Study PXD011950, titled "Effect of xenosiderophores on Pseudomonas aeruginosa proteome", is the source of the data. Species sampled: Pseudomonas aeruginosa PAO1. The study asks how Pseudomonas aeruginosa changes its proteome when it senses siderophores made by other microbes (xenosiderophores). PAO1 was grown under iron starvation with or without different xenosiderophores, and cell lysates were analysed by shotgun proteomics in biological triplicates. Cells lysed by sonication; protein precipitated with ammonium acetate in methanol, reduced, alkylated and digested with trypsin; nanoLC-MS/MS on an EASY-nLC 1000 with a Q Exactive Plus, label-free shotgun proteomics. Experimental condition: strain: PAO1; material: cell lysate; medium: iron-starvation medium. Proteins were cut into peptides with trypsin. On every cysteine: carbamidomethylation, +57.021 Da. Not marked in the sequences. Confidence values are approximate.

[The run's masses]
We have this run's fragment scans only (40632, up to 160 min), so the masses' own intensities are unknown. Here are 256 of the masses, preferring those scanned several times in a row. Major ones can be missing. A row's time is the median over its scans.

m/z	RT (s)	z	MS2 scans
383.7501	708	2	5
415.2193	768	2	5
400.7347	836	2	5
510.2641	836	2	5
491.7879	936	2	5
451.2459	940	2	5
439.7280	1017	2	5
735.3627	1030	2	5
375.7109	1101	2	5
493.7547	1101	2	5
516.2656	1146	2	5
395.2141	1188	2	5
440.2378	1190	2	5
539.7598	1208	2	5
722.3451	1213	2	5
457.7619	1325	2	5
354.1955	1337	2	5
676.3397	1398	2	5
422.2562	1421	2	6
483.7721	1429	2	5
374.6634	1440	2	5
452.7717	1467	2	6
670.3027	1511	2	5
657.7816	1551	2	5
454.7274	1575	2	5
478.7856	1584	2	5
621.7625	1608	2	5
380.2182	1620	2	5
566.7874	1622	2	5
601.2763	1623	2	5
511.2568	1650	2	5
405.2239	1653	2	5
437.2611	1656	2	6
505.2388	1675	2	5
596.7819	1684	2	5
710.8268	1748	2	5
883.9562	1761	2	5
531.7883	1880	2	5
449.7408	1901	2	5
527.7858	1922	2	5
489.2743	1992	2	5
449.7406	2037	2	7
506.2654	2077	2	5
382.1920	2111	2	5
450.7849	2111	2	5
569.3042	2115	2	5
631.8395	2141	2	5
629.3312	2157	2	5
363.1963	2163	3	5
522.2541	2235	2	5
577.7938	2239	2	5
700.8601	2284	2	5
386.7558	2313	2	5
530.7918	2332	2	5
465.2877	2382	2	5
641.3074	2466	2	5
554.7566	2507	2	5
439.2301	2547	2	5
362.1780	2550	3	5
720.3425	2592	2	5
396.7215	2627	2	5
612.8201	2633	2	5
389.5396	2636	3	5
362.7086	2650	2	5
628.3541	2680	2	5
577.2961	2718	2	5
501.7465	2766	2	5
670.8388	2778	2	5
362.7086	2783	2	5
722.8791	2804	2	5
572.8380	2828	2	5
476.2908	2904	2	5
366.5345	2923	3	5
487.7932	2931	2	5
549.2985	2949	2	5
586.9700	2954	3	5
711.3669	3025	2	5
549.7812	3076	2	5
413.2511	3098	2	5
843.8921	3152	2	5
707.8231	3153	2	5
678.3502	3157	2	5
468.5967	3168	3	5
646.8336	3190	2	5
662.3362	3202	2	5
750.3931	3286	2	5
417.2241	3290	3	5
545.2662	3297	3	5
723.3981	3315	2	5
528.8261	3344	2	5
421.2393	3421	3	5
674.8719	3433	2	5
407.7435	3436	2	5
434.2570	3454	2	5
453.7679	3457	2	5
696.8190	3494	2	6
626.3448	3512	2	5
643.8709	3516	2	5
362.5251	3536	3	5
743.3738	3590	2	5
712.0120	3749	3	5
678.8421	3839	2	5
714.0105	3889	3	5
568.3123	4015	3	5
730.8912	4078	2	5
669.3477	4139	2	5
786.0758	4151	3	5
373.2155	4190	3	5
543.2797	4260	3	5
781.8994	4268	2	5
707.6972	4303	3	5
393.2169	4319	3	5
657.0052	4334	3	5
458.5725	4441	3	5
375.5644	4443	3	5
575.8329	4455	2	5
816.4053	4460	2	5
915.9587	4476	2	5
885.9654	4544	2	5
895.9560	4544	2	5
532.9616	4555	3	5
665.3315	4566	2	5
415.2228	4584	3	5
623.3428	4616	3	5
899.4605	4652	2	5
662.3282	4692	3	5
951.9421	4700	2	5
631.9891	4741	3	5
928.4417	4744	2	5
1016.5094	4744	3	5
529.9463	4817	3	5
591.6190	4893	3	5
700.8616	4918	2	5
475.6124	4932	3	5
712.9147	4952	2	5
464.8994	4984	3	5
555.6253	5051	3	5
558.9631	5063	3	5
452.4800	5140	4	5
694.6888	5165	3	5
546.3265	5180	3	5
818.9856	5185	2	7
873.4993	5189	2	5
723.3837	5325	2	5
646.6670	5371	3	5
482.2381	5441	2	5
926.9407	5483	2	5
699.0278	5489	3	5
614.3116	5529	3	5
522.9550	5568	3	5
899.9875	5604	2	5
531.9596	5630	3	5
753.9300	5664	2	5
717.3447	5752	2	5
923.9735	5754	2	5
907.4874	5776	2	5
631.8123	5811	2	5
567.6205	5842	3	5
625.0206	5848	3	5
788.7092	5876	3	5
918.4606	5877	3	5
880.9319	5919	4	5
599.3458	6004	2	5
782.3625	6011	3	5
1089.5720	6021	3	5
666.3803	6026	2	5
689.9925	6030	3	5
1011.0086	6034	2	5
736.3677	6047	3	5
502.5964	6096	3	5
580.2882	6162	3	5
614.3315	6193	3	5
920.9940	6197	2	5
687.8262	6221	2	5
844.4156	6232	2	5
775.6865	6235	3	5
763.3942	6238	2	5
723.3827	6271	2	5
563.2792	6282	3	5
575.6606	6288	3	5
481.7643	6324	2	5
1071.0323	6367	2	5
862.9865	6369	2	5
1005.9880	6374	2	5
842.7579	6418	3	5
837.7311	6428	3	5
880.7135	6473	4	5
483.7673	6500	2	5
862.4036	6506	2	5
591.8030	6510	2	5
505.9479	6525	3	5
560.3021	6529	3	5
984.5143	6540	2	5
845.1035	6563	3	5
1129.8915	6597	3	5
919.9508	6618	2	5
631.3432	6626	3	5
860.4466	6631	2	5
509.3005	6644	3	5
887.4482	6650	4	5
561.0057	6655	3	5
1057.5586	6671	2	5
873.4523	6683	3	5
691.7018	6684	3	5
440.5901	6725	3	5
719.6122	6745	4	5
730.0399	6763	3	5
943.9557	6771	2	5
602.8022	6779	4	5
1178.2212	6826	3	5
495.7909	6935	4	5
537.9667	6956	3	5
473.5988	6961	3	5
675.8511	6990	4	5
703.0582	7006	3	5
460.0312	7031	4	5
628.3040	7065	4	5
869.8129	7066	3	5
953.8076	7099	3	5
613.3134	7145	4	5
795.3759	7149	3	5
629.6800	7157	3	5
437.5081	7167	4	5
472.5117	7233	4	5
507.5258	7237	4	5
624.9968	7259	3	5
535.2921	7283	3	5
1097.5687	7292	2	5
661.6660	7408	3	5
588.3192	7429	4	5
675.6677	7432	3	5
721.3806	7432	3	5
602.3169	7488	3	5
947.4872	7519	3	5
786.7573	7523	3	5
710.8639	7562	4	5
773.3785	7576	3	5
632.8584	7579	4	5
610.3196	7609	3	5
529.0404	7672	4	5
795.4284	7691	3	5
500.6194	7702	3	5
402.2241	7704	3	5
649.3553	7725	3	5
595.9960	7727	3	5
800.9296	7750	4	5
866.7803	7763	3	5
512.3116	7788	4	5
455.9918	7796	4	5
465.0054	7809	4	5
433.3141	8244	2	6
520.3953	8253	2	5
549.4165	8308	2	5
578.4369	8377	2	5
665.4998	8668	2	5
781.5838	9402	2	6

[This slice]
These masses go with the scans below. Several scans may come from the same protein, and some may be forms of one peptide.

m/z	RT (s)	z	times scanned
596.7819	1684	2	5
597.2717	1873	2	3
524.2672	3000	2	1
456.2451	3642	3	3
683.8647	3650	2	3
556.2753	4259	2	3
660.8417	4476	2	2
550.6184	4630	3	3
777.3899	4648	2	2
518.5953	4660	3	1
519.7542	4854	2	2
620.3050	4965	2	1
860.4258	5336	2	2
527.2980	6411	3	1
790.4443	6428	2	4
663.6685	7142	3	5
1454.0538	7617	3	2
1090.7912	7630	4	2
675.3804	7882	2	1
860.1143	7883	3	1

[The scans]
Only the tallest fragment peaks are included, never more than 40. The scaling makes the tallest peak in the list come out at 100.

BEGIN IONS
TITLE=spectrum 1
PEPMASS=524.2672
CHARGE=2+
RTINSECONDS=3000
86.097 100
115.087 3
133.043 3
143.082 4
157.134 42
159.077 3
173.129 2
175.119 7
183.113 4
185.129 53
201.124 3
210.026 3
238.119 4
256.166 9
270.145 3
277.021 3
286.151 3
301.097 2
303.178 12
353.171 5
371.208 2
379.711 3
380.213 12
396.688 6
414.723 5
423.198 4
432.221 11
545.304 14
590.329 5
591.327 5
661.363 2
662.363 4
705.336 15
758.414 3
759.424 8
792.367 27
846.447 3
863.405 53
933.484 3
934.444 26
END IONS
Peaks accounted for: 86.097 is imm. L/I; 115.087 is int(AA-CO); 133.043 is imm. C(cam); 143.082 is int(AA); 157.134 is a2; 159.077 is int(AS); 175.119 is y1; 185.129 is b2; 256.166 is b3; 286.151 is y2-NH3; 303.178 is y2; 353.171 is y5 2+; 396.688 is y6 2+; 423.198 is y7-H2O 2+; 432.221 is y3; 545.304 is y4; 705.336 is y5; 792.367 is y6; 863.405 is y7; 934.444 is y8
Peptide: IAASCLEQR
P(correct): 99%
From: PvdL (pvdL, Q9I157)

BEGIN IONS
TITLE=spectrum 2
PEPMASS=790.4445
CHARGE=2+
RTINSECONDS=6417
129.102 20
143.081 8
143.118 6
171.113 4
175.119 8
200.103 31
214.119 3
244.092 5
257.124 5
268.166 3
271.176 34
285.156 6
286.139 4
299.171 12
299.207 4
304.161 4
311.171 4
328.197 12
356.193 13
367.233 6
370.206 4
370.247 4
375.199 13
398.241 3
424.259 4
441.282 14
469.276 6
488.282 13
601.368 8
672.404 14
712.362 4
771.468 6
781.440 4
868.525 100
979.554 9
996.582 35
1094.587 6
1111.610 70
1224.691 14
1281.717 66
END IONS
Peaks accounted for: 143.081 is b2; 143.118 is int(GI-CO); 171.113 is int(GI); 175.119 is y1; 200.103 is b3; 214.119 is int(GVG); 244.092 is int(DQ); 268.166 is int(PVA); 271.176 is a4; 285.156 is int(AGVG); 286.139 is int(GID); 299.171 is b4; 304.161 is y2; 328.197 is a5; 356.193 is b5; 375.199 is y3; 441.282 is a6; 469.276 is b6; 488.282 is y4; 601.368 is y5; 672.404 is y6; 712.362 is b8; 771.468 is y7; 781.440 is parent-H2O 2+; 868.525 is y8; 979.554 is y9-NH3; 996.582 is y9; 1094.587 is y10-NH3; 1111.610 is y10; 1224.691 is y11; 1281.717 is y12
Peptide: AAGVGIDQPVALLAER
P(correct): 99%
From: PvdL (pvdL, Q9I157)

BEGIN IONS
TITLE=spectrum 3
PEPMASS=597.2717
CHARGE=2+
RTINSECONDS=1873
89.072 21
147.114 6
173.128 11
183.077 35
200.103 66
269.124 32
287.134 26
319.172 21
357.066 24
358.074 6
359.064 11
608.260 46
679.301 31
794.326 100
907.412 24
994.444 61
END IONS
Peaks accounted for: 183.077 is b2-NH3; 200.103 is b2; 269.124 is b3-H2O; 287.134 is b3; 319.172 is y3; 608.260 is y6; 679.301 is y7; 794.326 is y8; 907.412 is y9; 994.444 is y10
Peptide: AQSLN[+0.9840]ASSDSGR
P(correct): 99%
From: PvdL (pvdL, Q9I157)

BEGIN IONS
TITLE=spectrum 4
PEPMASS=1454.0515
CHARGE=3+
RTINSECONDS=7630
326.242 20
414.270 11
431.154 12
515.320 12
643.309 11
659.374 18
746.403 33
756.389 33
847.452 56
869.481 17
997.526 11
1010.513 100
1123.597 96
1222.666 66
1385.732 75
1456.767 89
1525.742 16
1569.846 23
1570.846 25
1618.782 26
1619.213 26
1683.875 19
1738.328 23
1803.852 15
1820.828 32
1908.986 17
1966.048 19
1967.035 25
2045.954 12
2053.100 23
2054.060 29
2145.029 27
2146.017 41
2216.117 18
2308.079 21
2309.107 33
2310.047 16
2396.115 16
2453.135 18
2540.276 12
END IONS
Peaks accounted for: 326.242 is b3; 414.270 is y4; 431.154 is int(WDE); 515.320 is y5; 659.374 is y7; 746.403 is y8; 756.389 is b6; 847.452 is y9; 869.481 is b7; 997.526 is b8; 1010.513 is y10; 1123.597 is y11; 1222.666 is y12; 1385.732 is y13; 1456.767 is y14; 1569.846 is y15; 1570.846 is y15 isotope; 1683.875 is y16; 1820.828 is b16; 1908.986 is y18; 1966.048 is y19; 2045.954 is b18; 2145.029 is b19; 2146.017 is b19 isotope; 2216.117 is y21; 2308.079 is b20; 2540.276 is y24
Peptide: LLVWDEIQQGEGAEHDPQVYSGPQNLAYVIYTSGSTGLPK
P(correct): 99%
From: PvdL (pvdL, Q9I157)

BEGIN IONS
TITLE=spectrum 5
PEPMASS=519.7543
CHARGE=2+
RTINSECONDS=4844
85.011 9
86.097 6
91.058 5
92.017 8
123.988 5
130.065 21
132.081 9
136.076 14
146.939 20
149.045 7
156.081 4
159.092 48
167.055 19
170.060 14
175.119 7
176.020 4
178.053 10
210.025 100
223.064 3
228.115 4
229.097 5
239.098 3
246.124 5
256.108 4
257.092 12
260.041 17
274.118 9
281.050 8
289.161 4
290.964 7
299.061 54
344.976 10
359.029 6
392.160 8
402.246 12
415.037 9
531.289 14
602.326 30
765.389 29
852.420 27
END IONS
Peaks accounted for: 86.097 is imm. L/I; 136.076 is imm. Y; 159.092 is imm. W; 175.119 is y1; 246.124 is a2; 256.108 is b2-H2O; 274.118 is b2; 289.161 is y2; 402.246 is y3; 531.289 is y4; 602.326 is y5; 765.389 is y6; 852.420 is y7
Peptide: WSYAELNR
P(correct): 99%
From: PvdL (pvdL, Q9I157)

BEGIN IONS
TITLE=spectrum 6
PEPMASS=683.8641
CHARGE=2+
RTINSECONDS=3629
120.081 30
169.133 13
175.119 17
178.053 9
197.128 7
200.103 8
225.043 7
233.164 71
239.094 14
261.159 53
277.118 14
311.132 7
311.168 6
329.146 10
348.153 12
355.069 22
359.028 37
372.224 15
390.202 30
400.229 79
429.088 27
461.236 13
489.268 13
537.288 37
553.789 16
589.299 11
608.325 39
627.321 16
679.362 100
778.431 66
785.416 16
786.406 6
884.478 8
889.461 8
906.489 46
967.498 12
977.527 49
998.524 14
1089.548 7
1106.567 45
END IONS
Peaks accounted for: 120.081 is imm. F; 175.119 is y1; 200.103 is int(AQ); 233.164 is a2; 261.159 is b2; 277.118 is int(FE); 329.146 is int(EAQ); 348.153 is int(FEA); 390.202 is b3; 400.229 is y3; 461.236 is b4; 489.268 is y9 2+; 537.288 is y4; 553.789 is y10 2+; 589.299 is b5; 608.325 is y5; 627.321 is y11 2+; 679.362 is y6; 778.431 is y7; 889.461 is y8-NH3; 906.489 is y8; 967.498 is b9; 977.527 is y9; 1089.548 is y10-NH3; 1106.567 is y10
Peptide: LFEAQVAAHPQR
P(correct): 99%
From: PvdL (pvdL, Q9I157)

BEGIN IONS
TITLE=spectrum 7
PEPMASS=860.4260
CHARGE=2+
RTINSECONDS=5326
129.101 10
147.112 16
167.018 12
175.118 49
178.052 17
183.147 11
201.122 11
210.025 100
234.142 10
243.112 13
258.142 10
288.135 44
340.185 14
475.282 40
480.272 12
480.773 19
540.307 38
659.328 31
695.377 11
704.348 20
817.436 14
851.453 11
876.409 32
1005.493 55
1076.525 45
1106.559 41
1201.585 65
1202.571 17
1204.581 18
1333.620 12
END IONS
Peaks accounted for: 129.101 is a2; 147.112 is y1; 234.142 is y2; 288.135 is b3; 475.282 is y4; 704.348 is y6; 817.436 is y7; 1005.493 is y9; 1076.525 is y10; 1204.581 is y11; 1333.620 is y12
Peptide: GVMVEQAGMLNN[+0.9840]QLSK
P(correct): 90%
Could also be: GVMVEQAGMLN[+0.9840]NQLSK (prob. 10%)
From: PvdL (pvdL, Q9I157)

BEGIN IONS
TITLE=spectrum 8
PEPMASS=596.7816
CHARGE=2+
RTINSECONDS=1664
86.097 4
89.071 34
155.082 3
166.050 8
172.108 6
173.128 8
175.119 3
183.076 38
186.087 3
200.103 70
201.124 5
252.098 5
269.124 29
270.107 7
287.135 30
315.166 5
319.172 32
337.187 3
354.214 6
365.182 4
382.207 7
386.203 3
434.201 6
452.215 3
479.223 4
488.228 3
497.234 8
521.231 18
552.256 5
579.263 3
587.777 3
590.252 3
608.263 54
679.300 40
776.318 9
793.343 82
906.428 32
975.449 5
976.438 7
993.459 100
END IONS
Against scan 3, this peptide measures about 0.98 Da lighter. Shared peaks include scan 3's b2, b3, y3, y6 and y7. Moved by the same mass: that scan's y8 to 793.343, y9 to 906.428, y10 to 993.459.
Peaks accounted for: 86.097 is imm. L/I; 172.108 is a2; 173.128 is int(SL-CO); 175.119 is y1; 183.076 is b2-NH3; 186.087 is int(NA); 200.103 is b2; 201.124 is int(SL); 269.124 is b3-H2O; 270.107 is b3-NH3; 287.135 is b3; 315.166 is int(SLN); 319.172 is y3; 382.207 is b4-H2O; 386.203 is int(SLNA); 434.201 is y4; 488.228 is y10-H2O 2+; 497.234 is y10 2+; 521.231 is y5; 552.256 is y11-H2O 2+; 587.777 is parent-H2O 2+; 590.252 is y6-H2O; 608.263 is y6; 679.300 is y7; 776.318 is y8-NH3; 793.343 is y8; 906.428 is y9; 975.449 is y10-H2O; 976.438 is y10-NH3; 993.459 is y10
Peptide: AQSLNASSDSGR
P(correct): 99%
From: PvdL (pvdL, Q9I157)

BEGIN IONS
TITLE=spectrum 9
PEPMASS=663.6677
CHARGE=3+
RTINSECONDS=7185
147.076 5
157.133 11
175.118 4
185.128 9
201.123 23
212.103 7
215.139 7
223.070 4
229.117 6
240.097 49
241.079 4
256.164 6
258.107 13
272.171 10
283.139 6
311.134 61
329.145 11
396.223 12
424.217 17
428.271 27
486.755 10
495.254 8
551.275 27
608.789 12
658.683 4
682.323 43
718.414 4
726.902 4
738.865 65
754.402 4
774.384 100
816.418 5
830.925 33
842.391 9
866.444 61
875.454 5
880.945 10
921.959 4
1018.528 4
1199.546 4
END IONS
Peaks accounted for: 157.133 is int(AL-CO); 175.118 is y1; 185.128 is int(AL); 240.097 is b2-H2O; 241.079 is b2-NH3; 256.164 is int(ALA); 258.107 is b2; 272.171 is y2; 311.134 is b3-H2O; 329.145 is b3; 424.217 is b4-H2O; 428.271 is y3; 486.755 is y8 2+; 495.254 is b5-H2O; 551.275 is y9 2+; 608.789 is y10 2+; 682.323 is y11 2+; 738.865 is y12 2+; 774.384 is y13 2+; 830.925 is y14 2+; 842.391 is y7-NH3; 866.444 is y15 2+; 921.959 is y16-NH3 2+; 1199.546 is y10-NH3
Peptide: EQALALFDELGCVDRPR
P(correct): 99%
From: PvdL (pvdL, Q9I157)

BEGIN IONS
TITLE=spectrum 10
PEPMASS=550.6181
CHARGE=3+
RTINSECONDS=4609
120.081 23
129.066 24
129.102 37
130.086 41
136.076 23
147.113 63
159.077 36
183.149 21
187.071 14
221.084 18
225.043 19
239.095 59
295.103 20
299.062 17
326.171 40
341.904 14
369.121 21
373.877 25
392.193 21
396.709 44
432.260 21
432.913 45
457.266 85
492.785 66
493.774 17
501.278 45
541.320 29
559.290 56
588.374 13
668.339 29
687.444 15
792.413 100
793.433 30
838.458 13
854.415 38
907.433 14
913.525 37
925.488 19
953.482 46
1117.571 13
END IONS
Peaks accounted for: 129.066 is b2; 136.076 is imm. Y; 326.171 is int(PLD); 396.709 is y7 2+; 501.278 is y4; 559.290 is y10 2+; 792.413 is y7; 907.433 is y8; 1117.571 is y10
Peptide: AGAGYLPLDPGHPTQR
P(correct): 90%
From: PvdL (pvdL, Q9I157)
Probably mixed in: DAPIRDWVK (2+), giving 147.113 is y1; 187.071 is b2; 432.260 is y3; 668.339 is b6; 854.415 is b7; 913.525 is y7; 953.482 is b8

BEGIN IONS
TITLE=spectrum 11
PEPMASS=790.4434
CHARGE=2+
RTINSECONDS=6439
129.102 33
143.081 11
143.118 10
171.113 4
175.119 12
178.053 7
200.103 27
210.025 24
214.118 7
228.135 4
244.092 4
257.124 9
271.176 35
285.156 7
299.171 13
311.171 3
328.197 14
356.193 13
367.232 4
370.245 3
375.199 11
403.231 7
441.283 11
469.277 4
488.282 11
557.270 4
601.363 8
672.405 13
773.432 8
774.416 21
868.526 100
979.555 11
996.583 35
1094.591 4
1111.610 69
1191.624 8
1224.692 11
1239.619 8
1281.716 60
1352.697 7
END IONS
Same precursor as scan 2 and at about the same time. The peaks in common include scan 2's y4, y5, y6, y8, y9, y10, y11 and y12.
Peaks accounted for: 143.081 is b2; 143.118 is int(GI-CO); 171.113 is int(GI); 175.119 is y1; 200.103 is b3; 214.118 is int(GVG); 228.135 is int(AGV); 244.092 is int(DQ); 271.176 is a4; 285.156 is int(AGVG); 299.171 is b4; 328.197 is a5; 356.193 is b5; 375.199 is y3; 441.283 is a6; 469.277 is b6; 488.282 is y4; 601.363 is y5; 672.405 is y6; 868.526 is y8; 979.555 is y9-NH3; 996.583 is y9; 1094.591 is y10-NH3; 1111.610 is y10; 1224.692 is y11; 1281.716 is y12
Peptide: AAGVGIDQPVALLAER
P(correct): 99%
From: PvdL (pvdL, Q9I157)

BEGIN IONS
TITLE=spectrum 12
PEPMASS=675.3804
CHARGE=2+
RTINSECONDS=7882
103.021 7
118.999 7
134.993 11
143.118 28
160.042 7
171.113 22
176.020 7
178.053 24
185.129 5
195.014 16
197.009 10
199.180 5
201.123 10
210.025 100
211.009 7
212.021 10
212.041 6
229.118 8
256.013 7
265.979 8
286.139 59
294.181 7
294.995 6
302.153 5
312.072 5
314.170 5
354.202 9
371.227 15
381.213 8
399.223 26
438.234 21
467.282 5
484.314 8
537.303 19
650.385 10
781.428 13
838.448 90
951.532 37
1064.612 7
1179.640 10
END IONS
Peaks accounted for: 143.118 is a2; 171.113 is b2; 201.123 is int(LD-CO); 229.118 is int(LD); 286.139 is b3; 294.181 is y2; 302.153 is int(LGM); 371.227 is a4; 381.213 is y3; 399.223 is b4; 438.234 is y4; 537.303 is y5; 650.385 is y6; 781.428 is y7; 838.448 is y8; 951.532 is y9; 1064.612 is y10; 1179.640 is y11
Peptide: GLDLLGMIVGSFK
P(correct): 99%
From: PvdL (pvdL, Q9I157)

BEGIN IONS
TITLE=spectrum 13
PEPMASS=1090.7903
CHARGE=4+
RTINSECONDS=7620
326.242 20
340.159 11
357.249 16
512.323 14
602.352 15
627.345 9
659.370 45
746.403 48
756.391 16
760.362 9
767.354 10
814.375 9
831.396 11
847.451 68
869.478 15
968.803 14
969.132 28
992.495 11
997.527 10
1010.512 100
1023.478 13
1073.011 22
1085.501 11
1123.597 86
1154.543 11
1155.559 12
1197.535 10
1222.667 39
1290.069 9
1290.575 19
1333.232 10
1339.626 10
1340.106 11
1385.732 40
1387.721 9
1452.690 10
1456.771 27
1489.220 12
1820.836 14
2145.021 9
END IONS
Same neutral mass as scan 4, at another charge and at about the same time. Shared peaks include scan 4's y7, y8, y9, y10, y11, y12, y13 and y14.
Peaks accounted for: 326.242 is b3; 340.159 is int(PQN); 357.249 is y3; 512.323 is b4; 602.352 is y6; 627.345 is b5; 659.370 is y7; 746.403 is y8; 756.391 is b6; 847.451 is y9; 869.478 is b7; 992.495 is y10-H2O; 997.527 is b8; 1010.512 is y10; 1023.478 is b18 2+; 1073.011 is b19 2+; 1123.597 is y11; 1154.543 is b20 2+; 1222.667 is y12; 1385.732 is y13; 1452.690 is b26 2+; 1456.771 is y14; 1820.836 is b16; 2145.021 is b19
Peptide: LLVWDEIQQGEGAEHDPQVYSGPQNLAYVIYTSGSTGLPK
P(correct): 99%
From: PvdL (pvdL, Q9I157)

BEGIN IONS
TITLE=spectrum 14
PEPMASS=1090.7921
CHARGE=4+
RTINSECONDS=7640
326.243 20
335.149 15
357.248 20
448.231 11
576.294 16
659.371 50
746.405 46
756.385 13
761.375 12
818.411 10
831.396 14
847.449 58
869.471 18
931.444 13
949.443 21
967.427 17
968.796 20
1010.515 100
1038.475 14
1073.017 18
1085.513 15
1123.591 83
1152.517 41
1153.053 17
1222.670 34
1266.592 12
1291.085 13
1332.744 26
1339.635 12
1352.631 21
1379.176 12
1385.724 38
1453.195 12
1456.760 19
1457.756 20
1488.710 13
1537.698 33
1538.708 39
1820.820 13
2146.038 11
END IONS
The same neutral mass as scan 4, at another charge and at about the same time. Recurring here: scan 4's y7, y8, y9, y10, y11, y12, y13 and y14.
Peaks accounted for: 326.243 is b3; 357.248 is y3; 659.371 is y7; 746.405 is y8; 756.385 is b6; 847.449 is y9; 869.471 is b7; 1010.515 is y10; 1073.017 is b19 2+; 1123.591 is y11; 1222.670 is y12; 1266.592 is b23-NH3 2+; 1385.724 is y13; 1456.760 is y14; 1457.756 is y14 isotope; 1820.820 is b16
Peptide: LLVWDEIQQGEGAEHDPQVYSGPQNLAYVIYTSGSTGLPK
P(correct): 90%
From: PvdL (pvdL, Q9I157)

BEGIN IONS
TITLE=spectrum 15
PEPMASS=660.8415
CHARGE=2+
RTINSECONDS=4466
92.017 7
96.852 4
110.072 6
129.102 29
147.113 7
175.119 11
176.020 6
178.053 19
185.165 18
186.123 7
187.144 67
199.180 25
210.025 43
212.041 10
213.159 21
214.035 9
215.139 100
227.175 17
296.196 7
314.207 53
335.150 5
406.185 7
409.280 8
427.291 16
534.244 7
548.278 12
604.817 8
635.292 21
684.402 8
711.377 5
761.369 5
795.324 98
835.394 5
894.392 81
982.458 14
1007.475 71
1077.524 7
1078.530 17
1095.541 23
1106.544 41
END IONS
Peaks accounted for: 175.119 is y1; 185.165 is int(LV-CO); 187.144 is a2; 213.159 is int(LV); 215.139 is b2; 296.196 is b3-H2O; 314.207 is b3; 335.150 is y2; 406.185 is y3; 409.280 is b4-H2O; 427.291 is b4; 534.244 is y4; 635.292 is y5; 795.324 is y6; 894.392 is y7; 1007.475 is y8; 1106.544 is y9
Peptide: TLVLVCTQACR
P(correct): 99%
From: PvdL (pvdL, Q9I157)

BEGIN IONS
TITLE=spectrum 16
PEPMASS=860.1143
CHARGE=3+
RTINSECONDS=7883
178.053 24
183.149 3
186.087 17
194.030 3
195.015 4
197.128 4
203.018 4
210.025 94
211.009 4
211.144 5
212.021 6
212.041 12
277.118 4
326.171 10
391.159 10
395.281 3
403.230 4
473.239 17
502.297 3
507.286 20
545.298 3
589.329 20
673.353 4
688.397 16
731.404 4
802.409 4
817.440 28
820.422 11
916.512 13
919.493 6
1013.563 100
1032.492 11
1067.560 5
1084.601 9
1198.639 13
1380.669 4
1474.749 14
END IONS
Peaks accounted for: 183.149 is int(PL-CO); 186.087 is b2; 197.128 is int(PV); 211.144 is int(PL); 277.118 is int(FE); 326.171 is int(PVE); 391.159 is int(FEN); 403.230 is y3; 473.239 is int(PLFD); 502.297 is y4; 507.286 is y9 2+; 589.329 is y5; 673.353 is int(PLFDSL); 688.397 is y6; 817.440 is y7; 916.512 is y8; 1013.563 is y9; 1067.560 is y10-NH3; 1084.601 is y10; 1198.639 is y11; 1380.669 is b12; 1474.749 is y13
Peptide: GQPLFDSLFVFENAPVEVSVLDR
P(correct): 99%
From: PvdL (pvdL, Q9I157)

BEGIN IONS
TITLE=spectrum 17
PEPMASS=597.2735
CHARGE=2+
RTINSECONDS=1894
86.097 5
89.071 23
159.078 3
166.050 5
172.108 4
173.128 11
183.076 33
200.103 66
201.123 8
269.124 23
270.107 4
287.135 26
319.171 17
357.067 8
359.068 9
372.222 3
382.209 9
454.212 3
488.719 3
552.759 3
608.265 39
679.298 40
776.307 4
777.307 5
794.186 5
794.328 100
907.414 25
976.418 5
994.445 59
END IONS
Same precursor as scan 3 and at about the same time. The peaks in common include that scan's b2, b3, y3, y6, y7, y8, y9 and y10.
Peaks accounted for: 86.097 is imm. L/I; 159.078 is int(AS); 172.108 is a2; 173.128 is int(SL-CO); 183.076 is b2-NH3; 200.103 is b2; 201.123 is int(SL); 269.124 is b3-H2O; 270.107 is b3-NH3; 287.135 is b3; 319.171 is y3; 382.209 is b4-H2O; 454.212 is y9 2+; 488.719 is y10-H2O 2+; 608.265 is y6; 679.298 is y7; 777.307 is y8-NH3; 794.328 is y8; 907.414 is y9; 994.445 is y10
Peptide: AQSLN[+0.9840]ASSDSGR
P(correct): 99%
From: PvdL (pvdL, Q9I157)

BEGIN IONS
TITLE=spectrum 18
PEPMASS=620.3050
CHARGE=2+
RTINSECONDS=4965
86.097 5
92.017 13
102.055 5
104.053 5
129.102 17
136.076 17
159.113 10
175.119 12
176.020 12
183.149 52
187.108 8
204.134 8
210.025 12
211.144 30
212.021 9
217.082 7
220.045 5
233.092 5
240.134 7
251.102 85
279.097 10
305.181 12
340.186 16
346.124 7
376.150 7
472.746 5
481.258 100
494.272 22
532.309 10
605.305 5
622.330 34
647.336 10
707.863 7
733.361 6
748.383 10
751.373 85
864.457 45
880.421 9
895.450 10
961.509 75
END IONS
Peaks accounted for: 86.097 is imm. L/I; 102.055 is imm. E; 136.076 is imm. Y; 175.119 is y1; 183.149 is int(PL-CO); 211.144 is int(PL); 251.102 is a2; 279.097 is b2; 340.186 is int(PLE); 376.150 is b3; 472.746 is y8-NH3 2+; 481.258 is y8 2+; 494.272 is y4; 605.305 is y5-NH3; 622.330 is y5; 733.361 is y6-H2O; 751.373 is y6; 864.457 is y7; 961.509 is y8
Peptide: DYPLEQGYVR
P(correct): 99%
From: PvdL (pvdL, Q9I157)

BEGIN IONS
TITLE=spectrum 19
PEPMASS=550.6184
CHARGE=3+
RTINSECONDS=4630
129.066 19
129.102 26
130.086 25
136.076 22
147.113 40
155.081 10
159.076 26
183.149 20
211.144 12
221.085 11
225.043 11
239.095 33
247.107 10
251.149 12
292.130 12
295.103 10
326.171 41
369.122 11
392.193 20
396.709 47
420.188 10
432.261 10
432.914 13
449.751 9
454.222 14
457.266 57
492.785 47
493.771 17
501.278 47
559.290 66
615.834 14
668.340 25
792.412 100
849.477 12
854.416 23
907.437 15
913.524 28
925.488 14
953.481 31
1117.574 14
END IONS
Same precursor as scan 10 and at about the same time. Recurring here: scan 10's b2, y4, y7, y7 2+, y8, y10 and y10 2+.
Peaks accounted for: 129.066 is b2; 136.076 is imm. Y; 292.130 is int(AGY); 326.171 is int(PLD); 392.193 is a5; 396.709 is y7 2+; 420.188 is b5; 454.222 is y8 2+; 501.278 is y4; 559.290 is y10 2+; 615.834 is y11 2+; 792.412 is y7; 907.437 is y8; 1117.574 is y10
Peptide: AGAGYLPLDPGHPTQR
P(correct): 90%
From: PvdL (pvdL, Q9I157)

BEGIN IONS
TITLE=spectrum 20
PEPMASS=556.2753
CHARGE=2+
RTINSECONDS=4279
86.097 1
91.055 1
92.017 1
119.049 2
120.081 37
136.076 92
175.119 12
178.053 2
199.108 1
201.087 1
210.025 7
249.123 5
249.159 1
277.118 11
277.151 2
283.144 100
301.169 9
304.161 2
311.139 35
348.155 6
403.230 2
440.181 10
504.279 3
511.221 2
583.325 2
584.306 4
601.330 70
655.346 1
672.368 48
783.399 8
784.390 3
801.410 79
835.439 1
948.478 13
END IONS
Peaks accounted for: 120.081 is imm. F; 136.076 is imm. Y; 175.119 is y1; 199.108 is int(PT); 201.087 is int(EA); 249.123 is int(FE-CO); 277.118 is int(FE); 283.144 is a2; 301.169 is y5 2+; 304.161 is y2; 311.139 is b2; 348.155 is int(FEA); 403.230 is y3; 440.181 is b3; 504.279 is y4; 511.221 is b4; 583.325 is y5-H2O; 584.306 is y5-NH3; 601.330 is y5; 655.346 is y6-NH3; 672.368 is y6; 783.399 is y7-H2O; 784.390 is y7-NH3; 801.410 is y7; 948.478 is y8
Peptide: YFEAPTVER
P(correct): 99%
From: PvdL (pvdL, Q9I157)

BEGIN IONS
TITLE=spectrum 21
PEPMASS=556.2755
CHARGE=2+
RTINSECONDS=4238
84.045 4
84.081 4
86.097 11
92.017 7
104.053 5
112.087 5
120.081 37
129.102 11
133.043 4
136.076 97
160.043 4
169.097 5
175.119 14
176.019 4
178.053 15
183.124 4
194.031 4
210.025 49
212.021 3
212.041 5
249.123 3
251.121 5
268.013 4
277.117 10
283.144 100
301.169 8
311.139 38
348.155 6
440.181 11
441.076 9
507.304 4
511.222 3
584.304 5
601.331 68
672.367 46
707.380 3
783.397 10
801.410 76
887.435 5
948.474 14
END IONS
Same precursor as scan 20. The peaks in common include that scan's b3, b4, y1, y5, y5 2+, y6, y7 and y8.
Peaks accounted for: 84.045 is imm. E-H2O; 112.087 is imm. R-NH3; 120.081 is imm. F; 136.076 is imm. Y; 169.097 is int(AP); 175.119 is y1; 249.123 is int(FE-CO); 277.117 is int(FE); 283.144 is a2; 301.169 is y5 2+; 311.139 is b2; 348.155 is int(FEA); 440.181 is b3; 511.222 is b4; 584.304 is y5-NH3; 601.331 is y5; 672.367 is y6; 783.397 is y7-H2O; 801.410 is y7; 948.474 is y8
Peptide: YFEAPTVER
P(correct): 99%
From: PvdL (pvdL, Q9I157)

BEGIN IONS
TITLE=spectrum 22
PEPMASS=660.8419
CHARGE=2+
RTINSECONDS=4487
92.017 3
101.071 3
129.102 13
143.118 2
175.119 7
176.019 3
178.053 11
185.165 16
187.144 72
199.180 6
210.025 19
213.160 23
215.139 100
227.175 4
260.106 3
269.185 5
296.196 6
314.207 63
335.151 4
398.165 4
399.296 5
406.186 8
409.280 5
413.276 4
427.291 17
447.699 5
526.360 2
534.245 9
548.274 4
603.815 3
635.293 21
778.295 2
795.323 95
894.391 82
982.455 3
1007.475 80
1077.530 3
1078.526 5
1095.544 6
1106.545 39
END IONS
The same precursor as scan 15 and at about the same time. The peaks in common include scan 15's y2, y3, y4, y5, y6, y7, y8 and y9.
Peaks accounted for: 101.071 is imm. Q; 175.119 is y1; 185.165 is int(LV-CO); 187.144 is a2; 213.160 is int(LV); 215.139 is b2; 260.106 is int(VC); 296.196 is b3-H2O; 314.207 is b3; 335.151 is y2; 398.165 is y6 2+; 399.296 is a4; 406.186 is y3; 409.280 is b4-H2O; 427.291 is b4; 447.699 is y7 2+; 526.360 is b5; 534.245 is y4; 635.293 is y5; 778.295 is y6-NH3; 795.323 is y6; 894.391 is y7; 1007.475 is y8; 1106.545 is y9
Peptide: TLVLVCTQACR
P(correct): 99%
From: PvdL (pvdL, Q9I157)

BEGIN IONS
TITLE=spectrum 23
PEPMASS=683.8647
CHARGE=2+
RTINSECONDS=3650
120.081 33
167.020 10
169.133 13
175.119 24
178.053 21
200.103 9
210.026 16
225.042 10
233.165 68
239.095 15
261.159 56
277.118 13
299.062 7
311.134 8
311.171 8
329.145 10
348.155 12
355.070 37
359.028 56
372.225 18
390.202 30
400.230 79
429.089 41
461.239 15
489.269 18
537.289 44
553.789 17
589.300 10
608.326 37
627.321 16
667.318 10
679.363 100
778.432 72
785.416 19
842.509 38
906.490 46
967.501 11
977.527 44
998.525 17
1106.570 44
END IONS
The same precursor as scan 6 and at about the same time. The peaks in common include scan 6's y6, y7, y8, y9, y9 2+, y10, y10 2+ and y11 2+.
Peaks accounted for: 120.081 is imm. F; 175.119 is y1; 200.103 is int(AQ); 233.165 is a2; 261.159 is b2; 277.118 is int(FE); 311.134 is int(EAQ-H2O); 329.145 is int(EAQ); 348.155 is int(FEA); 390.202 is b3; 400.230 is y3; 461.239 is b4; 489.269 is y9 2+; 537.289 is y4; 553.789 is y10 2+; 589.300 is b5; 608.326 is y5; 627.321 is y11 2+; 679.363 is y6; 778.432 is y7; 906.490 is y8; 967.501 is b9; 977.527 is y9; 1106.570 is y10
Peptide: LFEAQVAAHPQR
P(correct): 99%
From: PvdL (pvdL, Q9I157)

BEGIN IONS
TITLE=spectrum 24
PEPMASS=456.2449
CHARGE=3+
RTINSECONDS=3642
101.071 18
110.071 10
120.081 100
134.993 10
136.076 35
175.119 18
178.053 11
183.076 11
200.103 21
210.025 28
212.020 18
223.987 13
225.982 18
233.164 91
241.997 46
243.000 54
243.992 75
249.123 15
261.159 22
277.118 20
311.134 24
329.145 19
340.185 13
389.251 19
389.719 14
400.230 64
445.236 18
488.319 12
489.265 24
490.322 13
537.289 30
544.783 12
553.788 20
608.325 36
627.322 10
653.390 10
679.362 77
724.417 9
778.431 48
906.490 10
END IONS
The same neutral mass as scan 6, at another charge and at about the same time. Shared peaks include scan 6's y4, y5, y6, y7, y8, y9 2+, y10 2+ and y11 2+.
Peaks accounted for: 101.071 is imm. Q; 110.071 is imm. H; 120.081 is imm. F; 175.119 is y1; 200.103 is int(AQ); 233.164 is a2; 249.123 is int(FE-CO); 261.159 is b2; 277.118 is int(FE); 311.134 is int(EAQ-H2O); 329.145 is int(EAQ); 340.185 is y6 2+; 389.719 is y7 2+; 400.230 is y3; 445.236 is y8-NH3 2+; 489.265 is y9 2+; 537.289 is y4; 544.783 is y10-H2O 2+; 553.788 is y10 2+; 608.325 is y5; 627.322 is y11 2+; 679.362 is y6; 778.431 is y7; 906.490 is y8
Peptide: LFEAQVAAHPQR
P(correct): 99%
From: PvdL (pvdL, Q9I157)

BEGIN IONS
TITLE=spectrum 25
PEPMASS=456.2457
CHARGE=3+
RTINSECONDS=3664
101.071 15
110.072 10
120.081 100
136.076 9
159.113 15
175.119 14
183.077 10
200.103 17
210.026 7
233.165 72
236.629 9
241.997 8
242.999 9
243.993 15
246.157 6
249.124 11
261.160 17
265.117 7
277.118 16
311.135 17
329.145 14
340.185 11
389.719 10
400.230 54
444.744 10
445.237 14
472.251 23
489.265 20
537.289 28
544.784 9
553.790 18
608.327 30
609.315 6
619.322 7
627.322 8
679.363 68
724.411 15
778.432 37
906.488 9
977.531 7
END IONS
Same neutral mass as scan 23, at another charge and at about the same time. Recurring here: scan 23's y5, y6, y7, y8, y9, y9 2+, y10 2+ and y11 2+.
Peaks accounted for: 101.071 is imm. Q; 110.072 is imm. H; 120.081 is imm. F; 175.119 is y1; 200.103 is int(AQ); 233.165 is a2; 249.124 is int(FE-CO); 261.160 is b2; 277.118 is int(FE); 311.135 is int(EAQ-H2O); 329.145 is int(EAQ); 340.185 is y6 2+; 389.719 is y7 2+; 400.230 is y3; 445.237 is y8-NH3 2+; 489.265 is y9 2+; 537.289 is y4; 544.784 is y10-H2O 2+; 553.790 is y10 2+; 608.327 is y5; 627.322 is y11 2+; 679.363 is y6; 778.432 is y7; 906.488 is y8; 977.531 is y9
Peptide: LFEAQVAAHPQR
P(correct): 99%
From: PvdL (pvdL, Q9I157)

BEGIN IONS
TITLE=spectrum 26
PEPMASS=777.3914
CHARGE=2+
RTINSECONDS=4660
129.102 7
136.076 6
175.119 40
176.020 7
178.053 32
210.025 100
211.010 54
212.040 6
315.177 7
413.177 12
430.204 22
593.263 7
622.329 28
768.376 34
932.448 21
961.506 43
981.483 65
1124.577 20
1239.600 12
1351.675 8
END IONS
Relative to scan 18, this peptide measures about 314.17 Da heavier. Shared peaks include that scan's y1, y5 and y8. Shifted by that mass: that scan's b2 to 593.263 (b5 here).
Peaks accounted for: 136.076 is imm. Y; 175.119 is y1; 315.177 is b3; 413.177 is b4-NH3; 430.204 is b4; 593.263 is b5; 622.329 is y5; 768.376 is parent-H2O 2+; 932.448 is b8; 961.506 is y8; 1124.577 is y9; 1239.600 is y10
Peptide: SARDYPLEQGYVR
P(correct): 90%
From: PvdL (pvdL, Q9I157)

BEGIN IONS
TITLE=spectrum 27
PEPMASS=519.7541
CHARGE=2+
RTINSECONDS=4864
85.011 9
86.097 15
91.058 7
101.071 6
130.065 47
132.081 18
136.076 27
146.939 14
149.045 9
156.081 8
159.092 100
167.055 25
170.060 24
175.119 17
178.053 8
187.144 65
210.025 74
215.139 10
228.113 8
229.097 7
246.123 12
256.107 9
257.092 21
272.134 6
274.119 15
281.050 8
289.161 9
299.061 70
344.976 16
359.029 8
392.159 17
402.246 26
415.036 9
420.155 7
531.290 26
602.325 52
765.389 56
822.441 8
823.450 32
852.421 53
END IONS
Same precursor as scan 5 and at about the same time. The peaks in common include that scan's b2, y1, y2, y3, y4, y5, y6 and y7.
Peaks accounted for: 86.097 is imm. L/I; 136.076 is imm. Y; 159.092 is imm. W; 175.119 is y1; 246.123 is a2; 256.107 is b2-H2O; 272.134 is y2-NH3; 274.119 is b2; 289.161 is y2; 402.246 is y3; 531.290 is y4; 602.325 is y5; 765.389 is y6; 852.421 is y7
Peptide: WSYAELNR
P(correct): 99%
From: PvdL (pvdL, Q9I157)

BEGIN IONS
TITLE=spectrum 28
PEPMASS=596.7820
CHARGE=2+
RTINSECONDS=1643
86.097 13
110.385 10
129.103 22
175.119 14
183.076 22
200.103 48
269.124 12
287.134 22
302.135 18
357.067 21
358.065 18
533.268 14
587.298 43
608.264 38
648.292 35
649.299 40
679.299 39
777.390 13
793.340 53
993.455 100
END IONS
Same precursor as scan 8 and at about the same time. The peaks in common include that scan's b2, b3, y1, y6, y7, y8 and y10.
Peaks accounted for: 86.097 is imm. L/I; 175.119 is y1; 183.076 is b2-NH3; 200.103 is b2; 269.124 is b3-H2O; 287.134 is b3; 608.264 is y6; 679.299 is y7; 793.340 is y8; 993.455 is y10
Peptide: AQSLNASSDSGR
P(correct): 99%
From: PvdL (pvdL, Q9I157)

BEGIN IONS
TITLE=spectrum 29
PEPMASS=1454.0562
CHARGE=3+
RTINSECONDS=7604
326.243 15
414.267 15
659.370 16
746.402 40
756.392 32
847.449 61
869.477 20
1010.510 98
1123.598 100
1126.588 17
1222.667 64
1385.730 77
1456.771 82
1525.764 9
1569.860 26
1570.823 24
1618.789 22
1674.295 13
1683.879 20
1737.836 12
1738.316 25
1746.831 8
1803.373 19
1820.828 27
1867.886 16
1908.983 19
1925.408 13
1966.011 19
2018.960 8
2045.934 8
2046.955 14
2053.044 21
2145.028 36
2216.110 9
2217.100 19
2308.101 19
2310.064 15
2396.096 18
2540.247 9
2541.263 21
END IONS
Same neutral mass as scan 14, at another charge. Recurring here: that scan's y7, y8, y9, y10, y11, y12, y13 and y14.
Peaks accounted for: 326.243 is b3; 414.267 is y4; 659.370 is y7; 746.402 is y8; 756.392 is b6; 847.449 is y9; 869.477 is b7; 1010.510 is y10; 1123.598 is y11; 1222.667 is y12; 1385.730 is y13; 1456.771 is y14; 1569.860 is y15; 1683.879 is y16; 1737.836 is y33-NH3 2+; 1820.828 is b16; 1908.983 is y18; 1966.011 is y19; 2045.934 is b18; 2053.044 is y20; 2145.028 is b19; 2216.110 is y21; 2217.100 is y21 isotope; 2308.101 is b20
Peptide: LLVWDEIQQGEGAEHDPQVYSGPQNLAYVIYTSGSTGLPK
P(correct): 99%
From: PvdL (pvdL, Q9I157)

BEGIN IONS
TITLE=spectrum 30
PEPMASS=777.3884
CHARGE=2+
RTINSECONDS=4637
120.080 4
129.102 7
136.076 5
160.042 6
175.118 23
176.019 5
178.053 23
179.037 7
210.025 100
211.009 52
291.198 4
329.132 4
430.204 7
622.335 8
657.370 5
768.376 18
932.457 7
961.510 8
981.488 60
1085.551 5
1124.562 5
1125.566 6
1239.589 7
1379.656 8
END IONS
Same precursor as scan 26 and at about the same time. Recurring here: that scan's b4, b8, y1, y5, y8, y9 and y10.
Peaks accounted for: 136.076 is imm. Y; 175.118 is y1; 430.204 is b4; 622.335 is y5; 768.376 is parent-H2O 2+; 932.457 is b8; 961.510 is y8; 1124.562 is y9; 1125.566 is y9 isotope; 1239.589 is y10; 1379.656 is b12
Peptide: SARDYPLEQGYVR
P(correct): 90%
From: PvdL (pvdL, Q9I157)

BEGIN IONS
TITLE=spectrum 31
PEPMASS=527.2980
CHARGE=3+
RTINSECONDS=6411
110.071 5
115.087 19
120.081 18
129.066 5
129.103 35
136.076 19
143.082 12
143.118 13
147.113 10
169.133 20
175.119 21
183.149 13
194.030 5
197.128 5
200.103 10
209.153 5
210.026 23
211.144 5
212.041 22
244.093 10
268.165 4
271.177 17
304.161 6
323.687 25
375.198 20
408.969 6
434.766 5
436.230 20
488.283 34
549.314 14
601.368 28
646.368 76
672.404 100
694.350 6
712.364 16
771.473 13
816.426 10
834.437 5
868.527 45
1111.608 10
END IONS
Same neutral mass as scan 11, at another charge and at about the same time. Recurring here: scan 11's b3, y1, y3, y4, y5, y6, y8 and y10.
Peaks accounted for: 115.087 is a2; 129.066 is int(AG); 143.082 is b2; 169.133 is int(PV-CO); 175.119 is y1; 197.128 is int(PV); 200.103 is b3; 244.093 is int(DQ); 268.165 is int(PVA); 304.161 is y2; 375.198 is y3; 434.766 is y8 2+; 488.283 is y4; 601.368 is y5; 672.404 is y6; 694.350 is b8-H2O; 712.364 is b8; 771.473 is y7; 868.527 is y8; 1111.608 is y10
Peptide: AAGVGIDQPVALLAER
P(correct): 99%
From: PvdL (pvdL, Q9I157)
Probably mixed in: VKLYQDSVPLFNR (3+), giving 436.230 is y3; 549.314 is y4; 646.368 is y5; 834.437 is b7

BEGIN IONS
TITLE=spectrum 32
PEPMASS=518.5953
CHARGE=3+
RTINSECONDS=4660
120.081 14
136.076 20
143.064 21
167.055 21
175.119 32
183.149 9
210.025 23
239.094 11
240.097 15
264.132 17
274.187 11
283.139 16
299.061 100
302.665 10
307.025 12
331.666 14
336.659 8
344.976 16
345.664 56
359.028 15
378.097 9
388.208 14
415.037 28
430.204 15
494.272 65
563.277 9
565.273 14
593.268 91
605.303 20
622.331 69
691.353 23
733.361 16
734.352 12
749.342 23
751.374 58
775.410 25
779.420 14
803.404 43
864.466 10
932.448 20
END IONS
The same neutral mass as scan 30, in a different charge state and at about the same time. Recurring here: that scan's b4, b8, y1 and y5.
Peaks accounted for: 136.076 is imm. Y; 175.119 is y1; 274.187 is y2; 336.659 is b6-H2O 2+; 345.664 is b6 2+; 430.204 is b4; 494.272 is y4; 565.273 is a5; 593.268 is b5; 605.303 is y5-NH3; 622.331 is y5; 733.361 is y6-H2O; 734.352 is y6-NH3; 751.374 is y6; 775.410 is a7; 803.404 is b7; 864.466 is y7; 932.448 is b8
Peptide: SARDYPLEQGYVR
P(correct): 99%
From: PvdL (pvdL, Q9I157)

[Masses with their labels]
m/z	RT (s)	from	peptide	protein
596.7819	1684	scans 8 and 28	AQSLNASSDSGR	pvdL
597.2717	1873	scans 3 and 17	AQSLN[+0.9840]ASSDSGR	pvdL
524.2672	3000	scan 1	IAASCLEQR	pvdL
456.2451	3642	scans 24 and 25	LFEAQVAAHPQR	pvdL
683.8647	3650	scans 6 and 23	LFEAQVAAHPQR	pvdL
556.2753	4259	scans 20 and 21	YFEAPTVER	pvdL
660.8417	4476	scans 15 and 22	TLVLVCTQACR	pvdL
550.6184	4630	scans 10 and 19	AGAGYLPLDPGHPTQR	pvdL
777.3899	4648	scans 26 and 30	SARDYPLEQGYVR	pvdL
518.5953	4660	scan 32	SARDYPLEQGYVR	pvdL
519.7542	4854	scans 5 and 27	WSYAELNR	pvdL
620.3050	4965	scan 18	DYPLEQGYVR	pvdL
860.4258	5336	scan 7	GVMVEQAGMLNN[+0.9840]QLSK (site uncertain)	pvdL
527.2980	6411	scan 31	AAGVGIDQPVALLAER	pvdL
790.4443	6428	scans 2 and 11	AAGVGIDQPVALLAER	pvdL
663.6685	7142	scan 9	EQALALFDELGCVDRPR	pvdL
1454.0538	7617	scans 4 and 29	LLVWDEIQQGEGAEHDPQVYSGPQNLAYVIYTSGSTGLPK	pvdL
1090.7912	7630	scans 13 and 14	LLVWDEIQQGEGAEHDPQVYSGPQNLAYVIYTSGSTGLPK	pvdL
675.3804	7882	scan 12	GLDLLGMIVGSFK	pvdL
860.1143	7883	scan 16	GQPLFDSLFVFENAPVEVSVLDR	pvdL

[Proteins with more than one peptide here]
- Scans 1, 2, 3, 4, 5, 6, 7, 8, 9, 10, 11, 12, 13, 14, 15, 16, 17, 18, 19, 20, 21, 22, 23, 24, 25, 26, 27, 28, 29, 30, 31 and 32: 15 peptides of PvdL (pvdL, Q9I157). These scans cover residues 3595-3629, 3656-3664, 3705-3746, 3757-3801 and 3811-3894 of its 4342 residues.